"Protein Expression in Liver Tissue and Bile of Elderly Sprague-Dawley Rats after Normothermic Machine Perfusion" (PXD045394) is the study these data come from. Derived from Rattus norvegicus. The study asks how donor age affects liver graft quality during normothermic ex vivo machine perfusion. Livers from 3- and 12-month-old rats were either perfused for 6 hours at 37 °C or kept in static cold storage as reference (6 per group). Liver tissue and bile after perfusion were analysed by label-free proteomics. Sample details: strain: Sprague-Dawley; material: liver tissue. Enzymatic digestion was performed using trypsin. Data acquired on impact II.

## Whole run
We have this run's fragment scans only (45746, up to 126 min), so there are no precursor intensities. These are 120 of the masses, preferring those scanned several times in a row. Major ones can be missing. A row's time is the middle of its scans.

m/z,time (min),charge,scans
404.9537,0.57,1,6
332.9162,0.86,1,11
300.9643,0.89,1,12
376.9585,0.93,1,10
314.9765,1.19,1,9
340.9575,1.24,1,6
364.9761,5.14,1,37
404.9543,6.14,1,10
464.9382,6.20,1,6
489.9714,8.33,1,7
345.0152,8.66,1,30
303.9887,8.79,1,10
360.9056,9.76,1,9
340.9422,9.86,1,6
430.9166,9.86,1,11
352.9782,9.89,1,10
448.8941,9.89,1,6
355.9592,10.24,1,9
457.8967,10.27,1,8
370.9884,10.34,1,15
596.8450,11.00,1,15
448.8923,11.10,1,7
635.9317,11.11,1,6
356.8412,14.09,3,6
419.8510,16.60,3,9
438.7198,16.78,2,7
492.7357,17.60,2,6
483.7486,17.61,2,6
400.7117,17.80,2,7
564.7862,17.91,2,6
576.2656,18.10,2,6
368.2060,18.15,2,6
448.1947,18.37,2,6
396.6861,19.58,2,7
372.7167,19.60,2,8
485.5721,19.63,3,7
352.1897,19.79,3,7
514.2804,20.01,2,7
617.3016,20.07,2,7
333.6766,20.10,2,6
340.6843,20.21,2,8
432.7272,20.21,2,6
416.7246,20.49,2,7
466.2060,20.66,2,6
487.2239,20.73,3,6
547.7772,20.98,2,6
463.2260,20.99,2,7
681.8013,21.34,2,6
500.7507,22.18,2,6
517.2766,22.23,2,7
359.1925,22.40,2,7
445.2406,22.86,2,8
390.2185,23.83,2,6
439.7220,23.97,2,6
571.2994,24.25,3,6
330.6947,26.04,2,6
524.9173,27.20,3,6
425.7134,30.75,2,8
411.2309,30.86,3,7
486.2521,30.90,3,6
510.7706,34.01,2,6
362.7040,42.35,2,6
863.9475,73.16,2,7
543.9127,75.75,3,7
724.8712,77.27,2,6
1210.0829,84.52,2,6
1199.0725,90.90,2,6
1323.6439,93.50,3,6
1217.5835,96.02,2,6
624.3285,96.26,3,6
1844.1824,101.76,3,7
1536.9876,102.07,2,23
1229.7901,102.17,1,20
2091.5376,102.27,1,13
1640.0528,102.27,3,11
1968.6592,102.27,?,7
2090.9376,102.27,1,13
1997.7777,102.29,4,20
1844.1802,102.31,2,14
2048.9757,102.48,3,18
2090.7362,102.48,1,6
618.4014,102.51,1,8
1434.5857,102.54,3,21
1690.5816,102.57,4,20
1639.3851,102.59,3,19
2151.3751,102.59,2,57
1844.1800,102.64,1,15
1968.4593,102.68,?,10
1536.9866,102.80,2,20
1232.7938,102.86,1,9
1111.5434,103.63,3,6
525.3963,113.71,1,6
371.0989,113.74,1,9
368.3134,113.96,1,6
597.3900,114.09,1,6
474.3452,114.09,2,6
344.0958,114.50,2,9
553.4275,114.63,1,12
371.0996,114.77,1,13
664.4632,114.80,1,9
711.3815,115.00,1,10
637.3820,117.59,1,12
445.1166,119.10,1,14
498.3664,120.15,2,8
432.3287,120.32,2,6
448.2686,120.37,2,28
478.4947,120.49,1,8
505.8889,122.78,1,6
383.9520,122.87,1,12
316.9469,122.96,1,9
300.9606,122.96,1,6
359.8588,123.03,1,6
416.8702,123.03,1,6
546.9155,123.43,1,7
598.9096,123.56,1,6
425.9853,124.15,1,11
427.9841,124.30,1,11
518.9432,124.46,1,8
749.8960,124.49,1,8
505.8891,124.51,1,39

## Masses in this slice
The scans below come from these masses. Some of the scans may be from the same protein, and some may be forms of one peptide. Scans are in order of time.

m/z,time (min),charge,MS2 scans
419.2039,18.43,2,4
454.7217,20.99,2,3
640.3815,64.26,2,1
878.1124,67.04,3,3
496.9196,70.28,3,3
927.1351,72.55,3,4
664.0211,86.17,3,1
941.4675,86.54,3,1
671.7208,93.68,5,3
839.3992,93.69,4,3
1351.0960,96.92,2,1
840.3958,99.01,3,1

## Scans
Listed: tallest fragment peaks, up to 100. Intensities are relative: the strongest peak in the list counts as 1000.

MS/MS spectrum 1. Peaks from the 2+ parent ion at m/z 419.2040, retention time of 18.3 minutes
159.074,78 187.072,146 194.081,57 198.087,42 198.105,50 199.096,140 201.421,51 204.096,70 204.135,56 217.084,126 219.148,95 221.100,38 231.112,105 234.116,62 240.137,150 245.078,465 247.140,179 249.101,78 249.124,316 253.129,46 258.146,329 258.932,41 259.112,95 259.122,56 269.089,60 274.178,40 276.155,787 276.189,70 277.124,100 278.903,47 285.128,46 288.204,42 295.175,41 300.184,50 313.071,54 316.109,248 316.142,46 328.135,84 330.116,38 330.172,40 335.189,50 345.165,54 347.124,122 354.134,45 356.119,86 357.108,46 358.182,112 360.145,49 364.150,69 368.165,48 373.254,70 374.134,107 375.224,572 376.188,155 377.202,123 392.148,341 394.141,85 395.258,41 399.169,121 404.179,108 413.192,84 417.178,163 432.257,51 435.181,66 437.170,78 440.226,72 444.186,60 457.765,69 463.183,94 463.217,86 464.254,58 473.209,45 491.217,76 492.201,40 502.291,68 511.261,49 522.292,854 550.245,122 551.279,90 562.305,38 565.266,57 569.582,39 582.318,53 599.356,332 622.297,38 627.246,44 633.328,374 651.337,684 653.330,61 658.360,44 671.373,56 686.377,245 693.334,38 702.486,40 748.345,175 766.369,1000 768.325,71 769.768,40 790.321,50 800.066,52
Peak annotations: 276.155 is y2; 375.224 is y3; 522.292 is y4; 651.337 is y5; 766.369 is y6; 187.072 is b2; 463.183 is b4; 258.146 is y2-H2O; 633.328 is y5-H2O; 748.345 is y6-H2O; 159.074 is a2; 217.084 is internal DE-CO; 245.078 is internal DE; 374.134 is internal DEF-H2O; 376.188 is internal EFV; 392.148 is internal DEF; 491.217 is internal DEFV
Match: ADEFVEK (prob. 99%)
Protein: Hydroxyacyl-coenzyme A dehydrogenase, mitochondrial (Hadh, Q9WVK7)

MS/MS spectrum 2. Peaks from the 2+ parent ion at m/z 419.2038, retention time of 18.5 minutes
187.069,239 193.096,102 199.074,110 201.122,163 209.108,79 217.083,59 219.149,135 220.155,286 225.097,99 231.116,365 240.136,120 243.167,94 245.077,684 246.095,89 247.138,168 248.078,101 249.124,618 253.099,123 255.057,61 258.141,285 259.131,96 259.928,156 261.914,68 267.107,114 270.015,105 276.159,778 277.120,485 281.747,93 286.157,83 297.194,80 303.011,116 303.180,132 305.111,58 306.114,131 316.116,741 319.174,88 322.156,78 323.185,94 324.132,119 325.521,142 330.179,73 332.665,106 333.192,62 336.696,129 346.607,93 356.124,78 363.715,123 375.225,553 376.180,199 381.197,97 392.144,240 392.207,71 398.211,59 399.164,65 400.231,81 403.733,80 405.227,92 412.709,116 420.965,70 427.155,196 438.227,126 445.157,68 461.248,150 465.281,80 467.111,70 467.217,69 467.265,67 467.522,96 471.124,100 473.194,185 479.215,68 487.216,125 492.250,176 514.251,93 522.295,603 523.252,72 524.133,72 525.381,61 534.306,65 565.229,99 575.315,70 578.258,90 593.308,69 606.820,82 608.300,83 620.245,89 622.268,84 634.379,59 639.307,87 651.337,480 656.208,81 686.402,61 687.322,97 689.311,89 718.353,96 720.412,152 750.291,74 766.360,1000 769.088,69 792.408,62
The same precursor as scan 1 and at about the same time. Recurring here: that scan's b2, y2, y3, y4, y5 and y6.
Peak annotations: 276.159 is y2; 375.225 is y3; 522.295 is y4; 651.337 is y5; 766.360 is y6; 187.069 is b2; 316.116 is b3; 258.141 is y2-H2O; 259.131 is y2-NH3; 392.144 is internal DEF
Match: ADEFVEK (prob. 98%)
Protein: Hydroxyacyl-coenzyme A dehydrogenase, mitochondrial (Hadh, Q9WVK7)

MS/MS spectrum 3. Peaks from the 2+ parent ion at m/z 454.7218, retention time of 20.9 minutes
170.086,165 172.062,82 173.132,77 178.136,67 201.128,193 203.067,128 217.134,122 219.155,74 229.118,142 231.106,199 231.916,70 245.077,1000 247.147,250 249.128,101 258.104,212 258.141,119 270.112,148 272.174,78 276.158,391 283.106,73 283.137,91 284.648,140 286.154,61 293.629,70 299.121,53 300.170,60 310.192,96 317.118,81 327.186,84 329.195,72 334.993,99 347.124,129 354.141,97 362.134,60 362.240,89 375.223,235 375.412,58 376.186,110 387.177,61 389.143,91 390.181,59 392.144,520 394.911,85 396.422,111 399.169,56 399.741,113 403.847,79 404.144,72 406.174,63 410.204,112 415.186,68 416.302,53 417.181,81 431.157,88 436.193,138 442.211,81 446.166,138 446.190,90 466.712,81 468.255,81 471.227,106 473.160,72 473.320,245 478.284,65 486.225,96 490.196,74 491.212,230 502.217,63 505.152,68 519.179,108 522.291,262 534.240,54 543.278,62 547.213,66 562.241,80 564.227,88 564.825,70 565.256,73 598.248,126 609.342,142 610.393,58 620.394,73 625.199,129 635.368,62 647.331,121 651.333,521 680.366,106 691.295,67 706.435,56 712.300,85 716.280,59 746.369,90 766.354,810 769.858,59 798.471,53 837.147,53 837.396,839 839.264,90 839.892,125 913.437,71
Relative to scan 1, the neutral mass is about 71.04 Da heavier. The peaks in common include that scan's y2, y3, y4, y5 and y6.
Peak annotations: 276.158 is y2; 375.223 is y3; 522.291 is y4; 651.333 is y5; 766.354 is y6; 837.396 is y7; 258.141 is y2-H2O; 376.186 is internal EFV; 392.144 is internal DEF; 491.212 is internal DEFV
Match: AADEFVEK (prob. 99%)
Protein: Hydroxyacyl-coenzyme A dehydrogenase, mitochondrial (Hadh, Q9WVK7)

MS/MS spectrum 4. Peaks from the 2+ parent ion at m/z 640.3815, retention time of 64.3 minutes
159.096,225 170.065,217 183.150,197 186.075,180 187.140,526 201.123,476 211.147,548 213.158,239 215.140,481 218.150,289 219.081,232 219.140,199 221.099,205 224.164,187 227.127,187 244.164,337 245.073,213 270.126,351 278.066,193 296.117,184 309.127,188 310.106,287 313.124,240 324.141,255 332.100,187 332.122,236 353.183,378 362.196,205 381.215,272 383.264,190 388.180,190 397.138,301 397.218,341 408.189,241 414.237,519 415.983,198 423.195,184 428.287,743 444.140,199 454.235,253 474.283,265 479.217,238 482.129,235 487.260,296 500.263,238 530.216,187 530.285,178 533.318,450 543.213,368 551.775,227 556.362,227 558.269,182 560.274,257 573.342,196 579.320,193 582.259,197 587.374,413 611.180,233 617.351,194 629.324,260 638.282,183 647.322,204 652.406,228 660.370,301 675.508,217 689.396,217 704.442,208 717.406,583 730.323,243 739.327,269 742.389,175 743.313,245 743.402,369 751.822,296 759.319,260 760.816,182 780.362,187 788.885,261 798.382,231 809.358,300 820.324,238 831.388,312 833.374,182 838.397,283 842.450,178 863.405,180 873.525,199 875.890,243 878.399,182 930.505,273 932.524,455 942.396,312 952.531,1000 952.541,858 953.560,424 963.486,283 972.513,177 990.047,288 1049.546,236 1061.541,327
Peak annotations: nothing assigned
Match: no peptide assigned

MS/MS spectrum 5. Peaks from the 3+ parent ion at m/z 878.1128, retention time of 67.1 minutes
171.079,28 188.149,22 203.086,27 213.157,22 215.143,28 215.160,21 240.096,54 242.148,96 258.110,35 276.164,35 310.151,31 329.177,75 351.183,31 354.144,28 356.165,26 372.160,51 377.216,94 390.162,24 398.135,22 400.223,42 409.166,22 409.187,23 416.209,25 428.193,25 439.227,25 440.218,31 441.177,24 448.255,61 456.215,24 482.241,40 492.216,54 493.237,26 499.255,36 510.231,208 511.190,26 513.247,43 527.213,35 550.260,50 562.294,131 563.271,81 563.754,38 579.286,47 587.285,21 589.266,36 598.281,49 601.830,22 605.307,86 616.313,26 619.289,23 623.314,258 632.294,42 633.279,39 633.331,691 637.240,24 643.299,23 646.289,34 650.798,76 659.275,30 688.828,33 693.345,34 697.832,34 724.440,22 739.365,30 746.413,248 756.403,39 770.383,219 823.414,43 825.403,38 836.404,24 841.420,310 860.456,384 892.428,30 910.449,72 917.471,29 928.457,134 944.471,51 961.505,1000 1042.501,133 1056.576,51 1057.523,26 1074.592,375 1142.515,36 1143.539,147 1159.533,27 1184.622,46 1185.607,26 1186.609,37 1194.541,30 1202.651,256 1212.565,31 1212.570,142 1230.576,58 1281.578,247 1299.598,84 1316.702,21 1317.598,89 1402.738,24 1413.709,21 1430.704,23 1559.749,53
Peak annotations: 276.164 is y2; 377.216 is y3; 448.255 is y4; 562.294 is y5; 633.331 is y6; 746.413 is y7; 860.456 is y8; 961.505 is y9; 1074.592 is y10; 1202.651 is y11; 601.830 is y11 2+; 1402.738 is y13; 409.187 is b4; 510.231 is b5; 623.314 is b6; 770.383 is b7; 841.420 is b8; 928.457 is b9; 1042.501 is b10; 1143.539 is b11; 1230.576 is b12; 1317.598 is b13; 1430.704 is b14; 836.404 is b16 2+; 616.313 is y6-NH3; 944.471 is y9-NH3; 1056.576 is y10-H2O; 1184.622 is y11-H2O; 1185.607 is y11-NH3; 492.216 is b5-H2O; 605.307 is b6-H2O; 823.414 is b8-H2O; 910.449 is b9-H2O; 513.247 is b10-NH3 2+; 563.271 is b11-H2O 2+; 563.754 is b11-NH3 2+; 1212.565 is b12-H2O; 1299.598 is b13-H2O; 650.798 is b13-NH3 2+; 242.148 is internal LQ; 390.162 is internal SNTS; 1186.609 is y11-NH3 iso1
Match: AAEHTIFASNTSSLQITNIANATTR (prob. 99%)
Protein: Hydroxyacyl-coenzyme A dehydrogenase, mitochondrial (Hadh, Q9WVK7)

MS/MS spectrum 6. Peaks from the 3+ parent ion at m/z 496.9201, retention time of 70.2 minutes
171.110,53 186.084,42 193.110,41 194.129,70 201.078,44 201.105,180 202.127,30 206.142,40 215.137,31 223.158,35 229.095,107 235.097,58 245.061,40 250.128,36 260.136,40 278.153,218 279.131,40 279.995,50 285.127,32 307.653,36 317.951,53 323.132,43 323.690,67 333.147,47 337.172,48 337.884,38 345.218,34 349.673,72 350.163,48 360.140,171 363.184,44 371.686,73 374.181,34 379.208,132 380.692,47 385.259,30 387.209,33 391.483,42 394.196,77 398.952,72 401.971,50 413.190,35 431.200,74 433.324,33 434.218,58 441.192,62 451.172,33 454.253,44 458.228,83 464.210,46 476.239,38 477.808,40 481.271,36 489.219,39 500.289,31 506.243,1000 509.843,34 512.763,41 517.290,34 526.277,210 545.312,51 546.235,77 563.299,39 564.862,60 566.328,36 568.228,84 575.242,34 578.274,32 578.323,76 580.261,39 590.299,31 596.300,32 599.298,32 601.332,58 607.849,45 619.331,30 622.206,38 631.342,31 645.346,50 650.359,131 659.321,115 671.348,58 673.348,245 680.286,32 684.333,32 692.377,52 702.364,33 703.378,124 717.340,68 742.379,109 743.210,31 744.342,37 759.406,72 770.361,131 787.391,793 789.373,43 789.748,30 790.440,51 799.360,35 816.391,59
Peak annotations: 278.153 is y2; 506.243 is y4; 702.364 is y6; 379.208 is b4; 526.277 is b5; 673.348 is b6; 337.172 is b6 2+; 787.391 is b7; 394.196 is b7 2+; 489.219 is y4-NH3; 770.361 is b7-NH3; 645.346 is a6; 360.140 is internal PMM
Match: AGLHFFNPVPMMK (prob. 98%)
Protein: Hydroxyacyl-coenzyme A dehydrogenase, mitochondrial (Hadh, Q9WVK7)

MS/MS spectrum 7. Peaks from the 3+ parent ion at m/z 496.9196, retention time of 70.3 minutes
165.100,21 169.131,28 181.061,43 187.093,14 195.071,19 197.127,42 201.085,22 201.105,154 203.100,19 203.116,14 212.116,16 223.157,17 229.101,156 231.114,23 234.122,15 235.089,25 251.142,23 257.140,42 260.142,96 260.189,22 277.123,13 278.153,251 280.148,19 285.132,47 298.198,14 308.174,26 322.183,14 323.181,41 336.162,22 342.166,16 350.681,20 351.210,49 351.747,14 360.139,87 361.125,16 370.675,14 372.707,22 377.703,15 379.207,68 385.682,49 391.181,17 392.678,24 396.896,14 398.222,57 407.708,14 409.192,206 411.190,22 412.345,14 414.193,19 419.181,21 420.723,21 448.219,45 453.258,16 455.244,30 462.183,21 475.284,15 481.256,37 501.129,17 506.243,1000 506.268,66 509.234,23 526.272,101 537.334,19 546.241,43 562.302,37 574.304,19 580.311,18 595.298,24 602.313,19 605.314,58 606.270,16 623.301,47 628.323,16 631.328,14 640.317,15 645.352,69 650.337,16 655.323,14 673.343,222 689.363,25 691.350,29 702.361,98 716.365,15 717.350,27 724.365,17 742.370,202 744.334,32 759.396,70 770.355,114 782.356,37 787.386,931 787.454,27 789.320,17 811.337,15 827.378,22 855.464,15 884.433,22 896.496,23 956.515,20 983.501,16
The same precursor as scan 6 and at about the same time. Recurring here: scan 6's b4, b5, b6, b7, y2, y4 and y6.
Peak annotations: 278.153 is y2; 409.192 is y3; 506.243 is y4; 605.314 is y5; 702.361 is y6; 379.207 is b4; 526.272 is b5; 673.343 is b6; 787.386 is b7; 884.433 is b8; 983.501 is b9; 260.142 is y2-H2O; 391.181 is y3-H2O; 655.323 is b6-H2O; 770.355 is b7-NH3; 385.682 is b7-NH3 2+; 351.210 is a4; 645.352 is a6; 169.131 is internal PV-CO; 197.127 is internal PV; 201.105 is internal PM-CO; 229.101 is internal PM; 257.140 is internal HF-CO; 285.132 is internal HF; 360.139 is internal PMM; 546.241 is internal HFFN
Match: AGLHFFNPVPMMK (prob. 99%)
Protein: Hydroxyacyl-coenzyme A dehydrogenase, mitochondrial (Hadh, Q9WVK7)

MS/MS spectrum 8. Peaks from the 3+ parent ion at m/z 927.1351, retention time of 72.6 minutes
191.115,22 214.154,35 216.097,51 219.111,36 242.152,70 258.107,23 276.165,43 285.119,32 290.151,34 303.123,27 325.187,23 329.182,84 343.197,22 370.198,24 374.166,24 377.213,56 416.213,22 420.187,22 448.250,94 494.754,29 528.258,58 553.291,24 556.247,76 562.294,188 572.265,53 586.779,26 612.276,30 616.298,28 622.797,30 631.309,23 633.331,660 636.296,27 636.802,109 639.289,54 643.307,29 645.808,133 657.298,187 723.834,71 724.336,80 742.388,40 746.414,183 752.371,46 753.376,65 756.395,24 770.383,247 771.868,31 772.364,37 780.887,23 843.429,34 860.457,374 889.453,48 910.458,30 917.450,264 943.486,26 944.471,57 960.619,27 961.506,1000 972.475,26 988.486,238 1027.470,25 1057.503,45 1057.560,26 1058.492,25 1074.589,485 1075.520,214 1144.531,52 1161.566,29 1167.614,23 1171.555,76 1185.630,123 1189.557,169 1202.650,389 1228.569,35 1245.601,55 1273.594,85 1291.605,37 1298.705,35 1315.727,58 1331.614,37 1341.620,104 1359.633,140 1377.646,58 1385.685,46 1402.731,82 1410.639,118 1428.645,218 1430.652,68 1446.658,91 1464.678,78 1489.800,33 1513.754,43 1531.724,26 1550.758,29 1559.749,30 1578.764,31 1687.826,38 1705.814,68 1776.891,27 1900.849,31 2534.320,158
Compared with scan 5, the neutral mass is about 147.07 Da heavier. Recurring here: scan 5's y4, y5, y6, y7, y8, y9, y10 and y11. Moved by the same mass: scan 5's b4 to 556.247 (b5 here), b5 to 657.298 (b6 here), b6 to 770.383 (b7 here), b7 to 917.450 (b8 here), b8 to 988.486 (b9 here).
Peak annotations: 276.165 is y2; 377.213 is y3; 448.250 is y4; 562.294 is y5; 633.331 is y6; 746.414 is y7; 860.457 is y8; 961.506 is y9; 1074.589 is y10; 1202.650 is y11; 1315.727 is y12; 1489.800 is y14; 219.111 is b2; 290.151 is b3; 556.247 is b5; 657.298 is b6; 770.383 is b7; 917.450 is b8; 988.486 is b9; 494.754 is b9 2+; 1075.520 is b10; 1189.557 is b11; 645.808 is b12 2+; 1377.646 is b13; 1464.678 is b14; 1705.814 is b16; 616.298 is y6-NH3; 843.429 is y8-NH3; 943.486 is y9-H2O; 944.471 is y9-NH3; 1057.560 is y10-NH3; 1185.630 is y11-NH3; 1298.705 is y12-NH3; 639.289 is b6-H2O; 752.371 is b7-H2O; 1057.503 is b10-H2O; 1171.555 is b11-H2O; 586.779 is b11-NH3 2+; 1273.594 is b12-NH3; 636.802 is b12-H2O 2+; 1359.633 is b13-H2O; 1446.658 is b14-H2O; 723.834 is b14-H2O 2+; 724.336 is b14-NH3 2+; 1559.749 is b15-H2O; 191.115 is a2; 528.258 is a5; 742.388 is a7; 889.453 is a8; 1161.566 is a11; 214.154 is internal LQ-CO; 216.097 is internal NT; 242.152 is internal LQ; 325.187 is internal QIT-H2O; 329.182 is internal SLQ; 343.197 is internal QIT; 374.166 is internal ASNT; 416.213 is internal SSLQ; 420.187 is internal FASN
Match: FAAEHTIFASNTSSLQITNIANATTR (prob. 99%)
Protein: Hydroxyacyl-coenzyme A dehydrogenase, mitochondrial (Hadh, Q9WVK7)

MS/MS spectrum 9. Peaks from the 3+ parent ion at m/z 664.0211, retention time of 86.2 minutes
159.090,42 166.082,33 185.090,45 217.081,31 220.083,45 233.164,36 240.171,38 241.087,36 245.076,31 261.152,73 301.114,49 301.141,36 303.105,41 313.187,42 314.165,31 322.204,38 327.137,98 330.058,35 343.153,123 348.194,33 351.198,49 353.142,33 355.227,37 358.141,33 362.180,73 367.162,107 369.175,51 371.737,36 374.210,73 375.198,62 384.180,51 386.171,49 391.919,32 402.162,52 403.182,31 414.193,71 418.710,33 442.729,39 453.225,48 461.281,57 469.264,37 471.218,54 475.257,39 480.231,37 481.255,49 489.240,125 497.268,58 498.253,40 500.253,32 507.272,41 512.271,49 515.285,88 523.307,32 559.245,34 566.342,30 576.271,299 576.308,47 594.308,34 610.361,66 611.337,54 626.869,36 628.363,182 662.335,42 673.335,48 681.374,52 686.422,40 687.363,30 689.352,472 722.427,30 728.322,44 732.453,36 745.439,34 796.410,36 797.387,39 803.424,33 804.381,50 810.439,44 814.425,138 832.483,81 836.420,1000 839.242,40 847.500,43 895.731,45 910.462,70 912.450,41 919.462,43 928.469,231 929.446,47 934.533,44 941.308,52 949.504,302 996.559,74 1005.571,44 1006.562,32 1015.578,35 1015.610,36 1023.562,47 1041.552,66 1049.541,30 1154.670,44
Peak annotations: 374.210 is y3; 489.240 is y4; 576.271 is y5; 689.352 is y6; 836.420 is y7; 418.710 is y7 2+; 949.504 is y8; 475.257 is y8 2+; 515.285 is b5; 628.363 is b6; 814.425 is b8; 928.469 is b9; 1041.552 is b10; 559.245 is y5-NH3; 673.335 is y12-NH3 2+; 497.268 is b5-H2O; 498.253 is b5-NH3; 611.337 is b6-NH3; 796.410 is b8-H2O; 910.462 is b9-H2O; 301.114 is internal ADN; 402.162 is internal SDQA
Match: QATTIIADNIIFLSDQAR (prob. 99%)
Protein: Single-stranded DNA-binding protein, mitochondrial (Ssbp1, P28042)

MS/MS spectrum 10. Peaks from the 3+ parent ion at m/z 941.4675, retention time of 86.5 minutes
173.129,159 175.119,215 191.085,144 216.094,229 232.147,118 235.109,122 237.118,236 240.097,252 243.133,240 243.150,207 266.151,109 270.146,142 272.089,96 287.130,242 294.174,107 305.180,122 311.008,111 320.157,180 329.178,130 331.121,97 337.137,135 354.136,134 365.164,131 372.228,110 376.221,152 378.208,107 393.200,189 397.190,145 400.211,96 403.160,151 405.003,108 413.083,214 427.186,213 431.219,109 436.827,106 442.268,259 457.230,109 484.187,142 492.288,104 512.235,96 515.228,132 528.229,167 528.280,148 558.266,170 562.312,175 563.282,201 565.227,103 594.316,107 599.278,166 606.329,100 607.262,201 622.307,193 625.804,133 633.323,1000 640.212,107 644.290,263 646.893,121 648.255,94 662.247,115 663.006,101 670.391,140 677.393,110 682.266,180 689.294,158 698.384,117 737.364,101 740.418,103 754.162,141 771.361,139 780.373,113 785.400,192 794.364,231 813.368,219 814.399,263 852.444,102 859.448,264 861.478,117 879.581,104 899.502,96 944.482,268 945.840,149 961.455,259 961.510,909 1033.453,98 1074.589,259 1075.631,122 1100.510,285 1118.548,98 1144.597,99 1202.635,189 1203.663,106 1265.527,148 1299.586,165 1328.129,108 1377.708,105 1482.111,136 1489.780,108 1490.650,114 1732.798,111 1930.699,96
Peak annotations: 175.119 is y1; 633.323 is y6; 961.510 is y9; 1074.589 is y10; 1202.635 is y11; 1489.780 is y14; 191.085 is b1; 1118.548 is b10; 431.219 is y4-NH3; 944.482 is y9-NH3; 1100.510 is b10-H2O; 1490.650 is b14-NH3; 442.268 is internal SLQI
Match: (carb)-FAAEHTIFASNTSSLQITNIANATTR (prob. 35%) / another sequence or form (prob. 65%)
Protein: Hydroxyacyl-coenzyme A dehydrogenase, mitochondrial (Hadh, Q9WVK7), if the peptide is right

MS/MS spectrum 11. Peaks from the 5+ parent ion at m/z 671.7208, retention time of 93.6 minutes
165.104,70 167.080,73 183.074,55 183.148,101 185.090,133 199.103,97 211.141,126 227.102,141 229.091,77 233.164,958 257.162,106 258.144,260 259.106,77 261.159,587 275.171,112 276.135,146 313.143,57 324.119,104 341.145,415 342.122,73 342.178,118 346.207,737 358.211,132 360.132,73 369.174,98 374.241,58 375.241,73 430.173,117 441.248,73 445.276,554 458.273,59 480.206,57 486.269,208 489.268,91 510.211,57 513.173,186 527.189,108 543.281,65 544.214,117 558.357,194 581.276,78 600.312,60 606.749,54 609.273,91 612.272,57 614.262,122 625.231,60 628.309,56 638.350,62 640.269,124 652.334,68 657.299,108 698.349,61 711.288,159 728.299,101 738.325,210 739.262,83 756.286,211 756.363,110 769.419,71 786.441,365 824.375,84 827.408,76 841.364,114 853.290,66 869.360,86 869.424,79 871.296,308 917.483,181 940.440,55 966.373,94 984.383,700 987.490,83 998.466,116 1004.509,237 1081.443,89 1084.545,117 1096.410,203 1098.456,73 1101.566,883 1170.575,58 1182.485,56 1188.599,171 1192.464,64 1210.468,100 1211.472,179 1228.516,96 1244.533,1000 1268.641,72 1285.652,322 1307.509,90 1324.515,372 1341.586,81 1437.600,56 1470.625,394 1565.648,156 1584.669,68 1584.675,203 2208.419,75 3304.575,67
Peak annotations: 275.171 is y2; 346.207 is y3; 445.276 is y4; 558.357 is y5; 786.441 is y7; 917.483 is y8; 1004.509 is y9; 1101.566 is y10; 1188.599 is y11; 1285.652 is y12; 261.159 is b2; 374.241 is b3; 489.268 is b4; 869.424 is b7; 998.466 is b8; 1244.533 is b10; 1341.586 is b11; 1470.625 is b12; 1584.675 is b13; 841.364 is b14 2+; 257.162 is y2-H2O; 258.144 is y2-NH3; 769.419 is y7-NH3; 987.490 is y9-NH3; 1084.545 is y10-NH3; 1170.575 is y11-H2O; 698.349 is y13-H2O 2+; 233.164 is a2; 167.080 is internal PS-H2O; 183.148 is internal PL-CO; 185.090 is internal PS; 211.141 is internal PL; 227.102 is internal PE; 229.091 is internal NN; 276.135 is internal FQ; 341.145 is internal PEN; 342.178 is internal NNL; 358.211 is internal PLF; 360.132 is internal MNN; 369.174 is internal PSPS; 430.173 is internal PSMN; 486.269 is internal PLFQ; 513.173 is internal HEMD; 544.214 is internal PSMNN; 657.299 is internal PSMNNL
Match: FILDGWHEMDPENPLFQPSPSMNNLVAQK (prob. 99%)
Protein: Hydroxyacyl-coenzyme A dehydrogenase, mitochondrial (Hadh, Q9WVK7)

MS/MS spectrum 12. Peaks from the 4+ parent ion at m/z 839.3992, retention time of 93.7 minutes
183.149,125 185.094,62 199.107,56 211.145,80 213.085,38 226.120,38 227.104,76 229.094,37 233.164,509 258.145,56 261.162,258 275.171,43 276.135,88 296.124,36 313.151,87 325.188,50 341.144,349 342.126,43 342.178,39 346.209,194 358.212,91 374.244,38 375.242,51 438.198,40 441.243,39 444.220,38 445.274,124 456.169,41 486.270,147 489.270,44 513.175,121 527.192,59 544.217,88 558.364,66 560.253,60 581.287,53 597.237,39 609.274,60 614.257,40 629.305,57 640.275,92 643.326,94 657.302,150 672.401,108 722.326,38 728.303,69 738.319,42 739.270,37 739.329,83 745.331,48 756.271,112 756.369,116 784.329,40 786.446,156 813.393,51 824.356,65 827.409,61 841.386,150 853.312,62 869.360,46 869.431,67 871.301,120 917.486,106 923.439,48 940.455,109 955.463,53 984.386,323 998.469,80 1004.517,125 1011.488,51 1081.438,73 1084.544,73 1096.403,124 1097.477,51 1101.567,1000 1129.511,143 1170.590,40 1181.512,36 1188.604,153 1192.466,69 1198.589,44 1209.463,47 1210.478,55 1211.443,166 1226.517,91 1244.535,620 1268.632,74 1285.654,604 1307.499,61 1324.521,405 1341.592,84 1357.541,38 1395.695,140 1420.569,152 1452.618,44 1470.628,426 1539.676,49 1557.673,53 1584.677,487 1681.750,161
The same neutral mass as scan 11, in a different charge state and at about the same time. The peaks in common include that scan's y4, y5, y7, y8, y9, y10, y11 and y12.
Peak annotations: 275.171 is y2; 346.209 is y3; 445.274 is y4; 558.364 is y5; 672.401 is y6; 786.446 is y7; 917.486 is y8; 1004.517 is y9; 1101.567 is y10; 1188.604 is y11; 1285.654 is y12; 643.326 is y12 2+; 261.162 is b2; 374.244 is b3; 489.270 is b4; 869.431 is b7; 998.469 is b8; 1129.511 is b9; 1244.535 is b10; 1341.592 is b11; 1470.628 is b12; 1584.677 is b13; 1681.750 is b14; 258.145 is y2-NH3; 1084.544 is y10-NH3; 1170.590 is y11-H2O; 1268.632 is y12-NH3; 1395.695 is y13-H2O; 1226.517 is b10-H2O; 1452.618 is b12-H2O; 784.329 is b13-NH3 2+; 233.164 is a2; 183.149 is internal PL-CO; 199.107 is internal PE-CO; 211.145 is internal PL; 213.085 is internal DP; 226.120 is internal QP; 227.104 is internal PE; 229.094 is internal NN; 276.135 is internal FQ; 313.151 is internal QPS; 325.188 is internal NPL; 341.144 is internal PEN; 342.178 is internal NNL; 358.212 is internal PLF; 438.198 is internal PENP; 441.243 is internal NNLV; 456.169 is internal DPEN; 486.270 is internal PLFQ; 513.175 is internal HEMD; 544.217 is internal PSMNN; 614.257 is internal PSPSMN; 657.302 is internal PSMNNL
Match: FILDGWHEMDPENPLFQPSPSMNNLVAQK (prob. 99%)
Protein: Hydroxyacyl-coenzyme A dehydrogenase, mitochondrial (Hadh, Q9WVK7)

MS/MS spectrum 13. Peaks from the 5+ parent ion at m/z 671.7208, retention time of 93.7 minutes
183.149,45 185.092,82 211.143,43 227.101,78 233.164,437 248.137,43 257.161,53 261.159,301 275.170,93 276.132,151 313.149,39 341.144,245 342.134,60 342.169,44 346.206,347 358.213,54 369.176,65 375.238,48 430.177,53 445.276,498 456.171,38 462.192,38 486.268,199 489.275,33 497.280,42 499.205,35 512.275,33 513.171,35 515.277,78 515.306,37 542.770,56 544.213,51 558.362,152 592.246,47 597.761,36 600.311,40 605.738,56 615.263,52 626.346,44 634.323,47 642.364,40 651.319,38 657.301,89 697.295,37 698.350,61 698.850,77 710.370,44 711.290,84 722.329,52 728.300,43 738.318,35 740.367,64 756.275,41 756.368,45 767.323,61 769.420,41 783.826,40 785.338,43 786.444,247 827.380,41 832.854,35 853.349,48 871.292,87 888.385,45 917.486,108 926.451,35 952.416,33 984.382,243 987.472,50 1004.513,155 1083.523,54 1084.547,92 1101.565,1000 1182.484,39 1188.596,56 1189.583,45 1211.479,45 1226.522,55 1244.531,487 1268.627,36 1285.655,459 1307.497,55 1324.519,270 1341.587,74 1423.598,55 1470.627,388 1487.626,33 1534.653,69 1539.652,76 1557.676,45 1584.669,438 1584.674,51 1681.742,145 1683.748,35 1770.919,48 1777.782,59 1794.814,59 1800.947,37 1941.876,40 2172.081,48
Same precursor as scan 11 and at about the same time. The peaks in common include that scan's y4, y5, y7, y8, y9, y10, y11 and y12.
Peak annotations: 275.170 is y2; 346.206 is y3; 445.276 is y4; 558.362 is y5; 786.444 is y7; 917.486 is y8; 1004.513 is y9; 1101.565 is y10; 1188.596 is y11; 1285.655 is y12; 1770.919 is y16; 261.159 is b2; 489.275 is b4; 1244.531 is b10; 1341.587 is b11; 1470.627 is b12; 1584.674 is b13; 1681.742 is b14; 1794.814 is b15; 1941.876 is b16; 257.161 is y2-H2O; 769.420 is y7-NH3; 1084.547 is y10-NH3; 542.770 is y10-NH3 2+; 1268.627 is y12-NH3; 634.323 is y12-H2O 2+; 698.350 is y13-H2O 2+; 698.850 is y13-NH3 2+; 1226.522 is b10-H2O; 783.826 is b13-H2O 2+; 832.854 is b14-NH3 2+; 1777.782 is b15-NH3; 233.164 is a2; 183.149 is internal PL-CO; 185.092 is internal PS; 211.143 is internal PL; 227.101 is internal PE; 248.137 is internal FQ-CO; 276.132 is internal FQ; 313.149 is internal QPS; 341.144 is internal PEN; 358.213 is internal PLF; 369.176 is internal PSPS; 430.177 is internal PSMN; 456.171 is internal DPEN; 486.268 is internal PLFQ; 513.171 is internal HEMD; 544.213 is internal PSMNN; 657.301 is internal PSMNNL
Match: FILDGWHEMDPENPLFQPSPSMNNLVAQK (prob. 99%)
Protein: Hydroxyacyl-coenzyme A dehydrogenase, mitochondrial (Hadh, Q9WVK7)

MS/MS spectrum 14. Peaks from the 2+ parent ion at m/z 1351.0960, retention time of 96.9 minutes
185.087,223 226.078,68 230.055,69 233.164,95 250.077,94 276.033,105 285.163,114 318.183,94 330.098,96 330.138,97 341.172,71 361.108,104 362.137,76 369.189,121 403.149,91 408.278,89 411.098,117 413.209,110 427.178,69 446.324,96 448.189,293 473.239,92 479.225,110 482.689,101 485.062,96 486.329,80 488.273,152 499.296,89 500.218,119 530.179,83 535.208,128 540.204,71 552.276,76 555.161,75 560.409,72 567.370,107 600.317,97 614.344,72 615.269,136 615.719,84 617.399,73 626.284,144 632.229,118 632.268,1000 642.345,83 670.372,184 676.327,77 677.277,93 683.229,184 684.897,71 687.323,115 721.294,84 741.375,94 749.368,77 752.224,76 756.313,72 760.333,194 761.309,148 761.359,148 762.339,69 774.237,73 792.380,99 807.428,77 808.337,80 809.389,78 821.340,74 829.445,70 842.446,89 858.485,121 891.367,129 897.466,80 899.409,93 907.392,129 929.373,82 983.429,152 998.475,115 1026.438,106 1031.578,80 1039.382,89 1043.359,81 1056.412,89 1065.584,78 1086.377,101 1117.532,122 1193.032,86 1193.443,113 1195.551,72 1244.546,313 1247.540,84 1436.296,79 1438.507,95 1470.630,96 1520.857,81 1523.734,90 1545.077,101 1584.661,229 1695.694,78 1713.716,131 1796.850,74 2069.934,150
Compared with scan 11, the neutral mass is about 653.39 Da lighter. Recurring here: that scan's b8, b10, b12 and b13. Shifted by that mass: that scan's y11 to 535.208 (y5 here), y12 to 632.268 (y6 here).
Peak annotations: 448.189 is y4; 535.208 is y5; 632.268 is y6; 760.333 is y7; 907.392 is y8; 1117.532 is y10; 998.475 is b8; 1244.546 is b10; 1470.630 is b12; 1584.661 is b13; 2069.934 is b17; 233.164 is a2; 500.218 is internal PSPSM
Match: FILDGWHEMDPENPLFQPSPSMN (prob. 90%)
Protein: Hydroxyacyl-coenzyme A dehydrogenase, mitochondrial (Hadh, Q9WVK7)

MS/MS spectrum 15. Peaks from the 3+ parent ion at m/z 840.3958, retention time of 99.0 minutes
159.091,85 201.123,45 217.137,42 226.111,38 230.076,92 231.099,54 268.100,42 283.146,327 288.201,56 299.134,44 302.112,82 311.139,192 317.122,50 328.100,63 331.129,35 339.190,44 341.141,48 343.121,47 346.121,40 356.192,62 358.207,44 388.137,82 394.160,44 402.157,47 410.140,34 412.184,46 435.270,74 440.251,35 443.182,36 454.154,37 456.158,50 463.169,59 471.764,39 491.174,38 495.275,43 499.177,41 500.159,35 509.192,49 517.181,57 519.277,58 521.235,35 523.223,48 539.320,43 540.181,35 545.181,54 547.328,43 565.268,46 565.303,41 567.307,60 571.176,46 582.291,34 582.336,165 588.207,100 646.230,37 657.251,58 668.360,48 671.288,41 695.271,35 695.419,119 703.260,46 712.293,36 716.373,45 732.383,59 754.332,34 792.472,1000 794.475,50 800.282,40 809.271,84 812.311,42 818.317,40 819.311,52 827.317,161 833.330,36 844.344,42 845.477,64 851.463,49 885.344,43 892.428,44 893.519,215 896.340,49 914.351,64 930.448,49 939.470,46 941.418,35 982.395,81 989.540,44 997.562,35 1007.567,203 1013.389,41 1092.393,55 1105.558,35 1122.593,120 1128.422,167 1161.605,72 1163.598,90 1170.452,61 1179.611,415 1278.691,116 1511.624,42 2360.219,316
Peak annotations: nothing assigned
Match: no confident match
Several fragments fit a peptide of similar m/z: FYTEDGNWDLVGNNTPIFFIR, charge 3, m/z 840.07; its peaks: 288.201 is y2; 311.139 is b2; 412.184 is b3; 435.270 is y3; 582.336 is y4; 695.419 is y5; 792.472 is y6; 827.317 is b7; 893.519 is y7; 1007.567 is y8; 1128.422 is b9

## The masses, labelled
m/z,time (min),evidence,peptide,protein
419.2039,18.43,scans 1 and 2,ADEFVEK,Hadh
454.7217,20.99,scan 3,AADEFVEK,Hadh
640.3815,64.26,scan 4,unknown,-
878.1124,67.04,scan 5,AAEHTIFASNTSSLQITNIANATTR,Hadh
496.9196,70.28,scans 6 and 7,AGLHFFNPVPMMK,Hadh
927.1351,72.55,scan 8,FAAEHTIFASNTSSLQITNIANATTR,Hadh
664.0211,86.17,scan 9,QATTIIADNIIFLSDQAR,Ssbp1
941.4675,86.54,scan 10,(carb)-FAAEHTIFASNTSSLQITNIANATTR (only a guess),"Hadh, if the peptide is right"
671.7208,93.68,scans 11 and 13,FILDGWHEMDPENPLFQPSPSMNNLVAQK,Hadh
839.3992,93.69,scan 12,FILDGWHEMDPENPLFQPSPSMNNLVAQK,Hadh
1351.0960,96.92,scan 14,FILDGWHEMDPENPLFQPSPSMN,Hadh
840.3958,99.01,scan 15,unknown,-

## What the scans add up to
- Scans 1, 2, 3, 5, 6, 7, 8, 11, 12, 13 and 14: 7 peptides of Hydroxyacyl-coenzyme A dehydrogenase, mitochondrial (Hadh, Q9WVK7). These scans cover residues 88-95, 137-162, 167-179 and 272-300 of its 314 residues. Scan 10 may belong here too.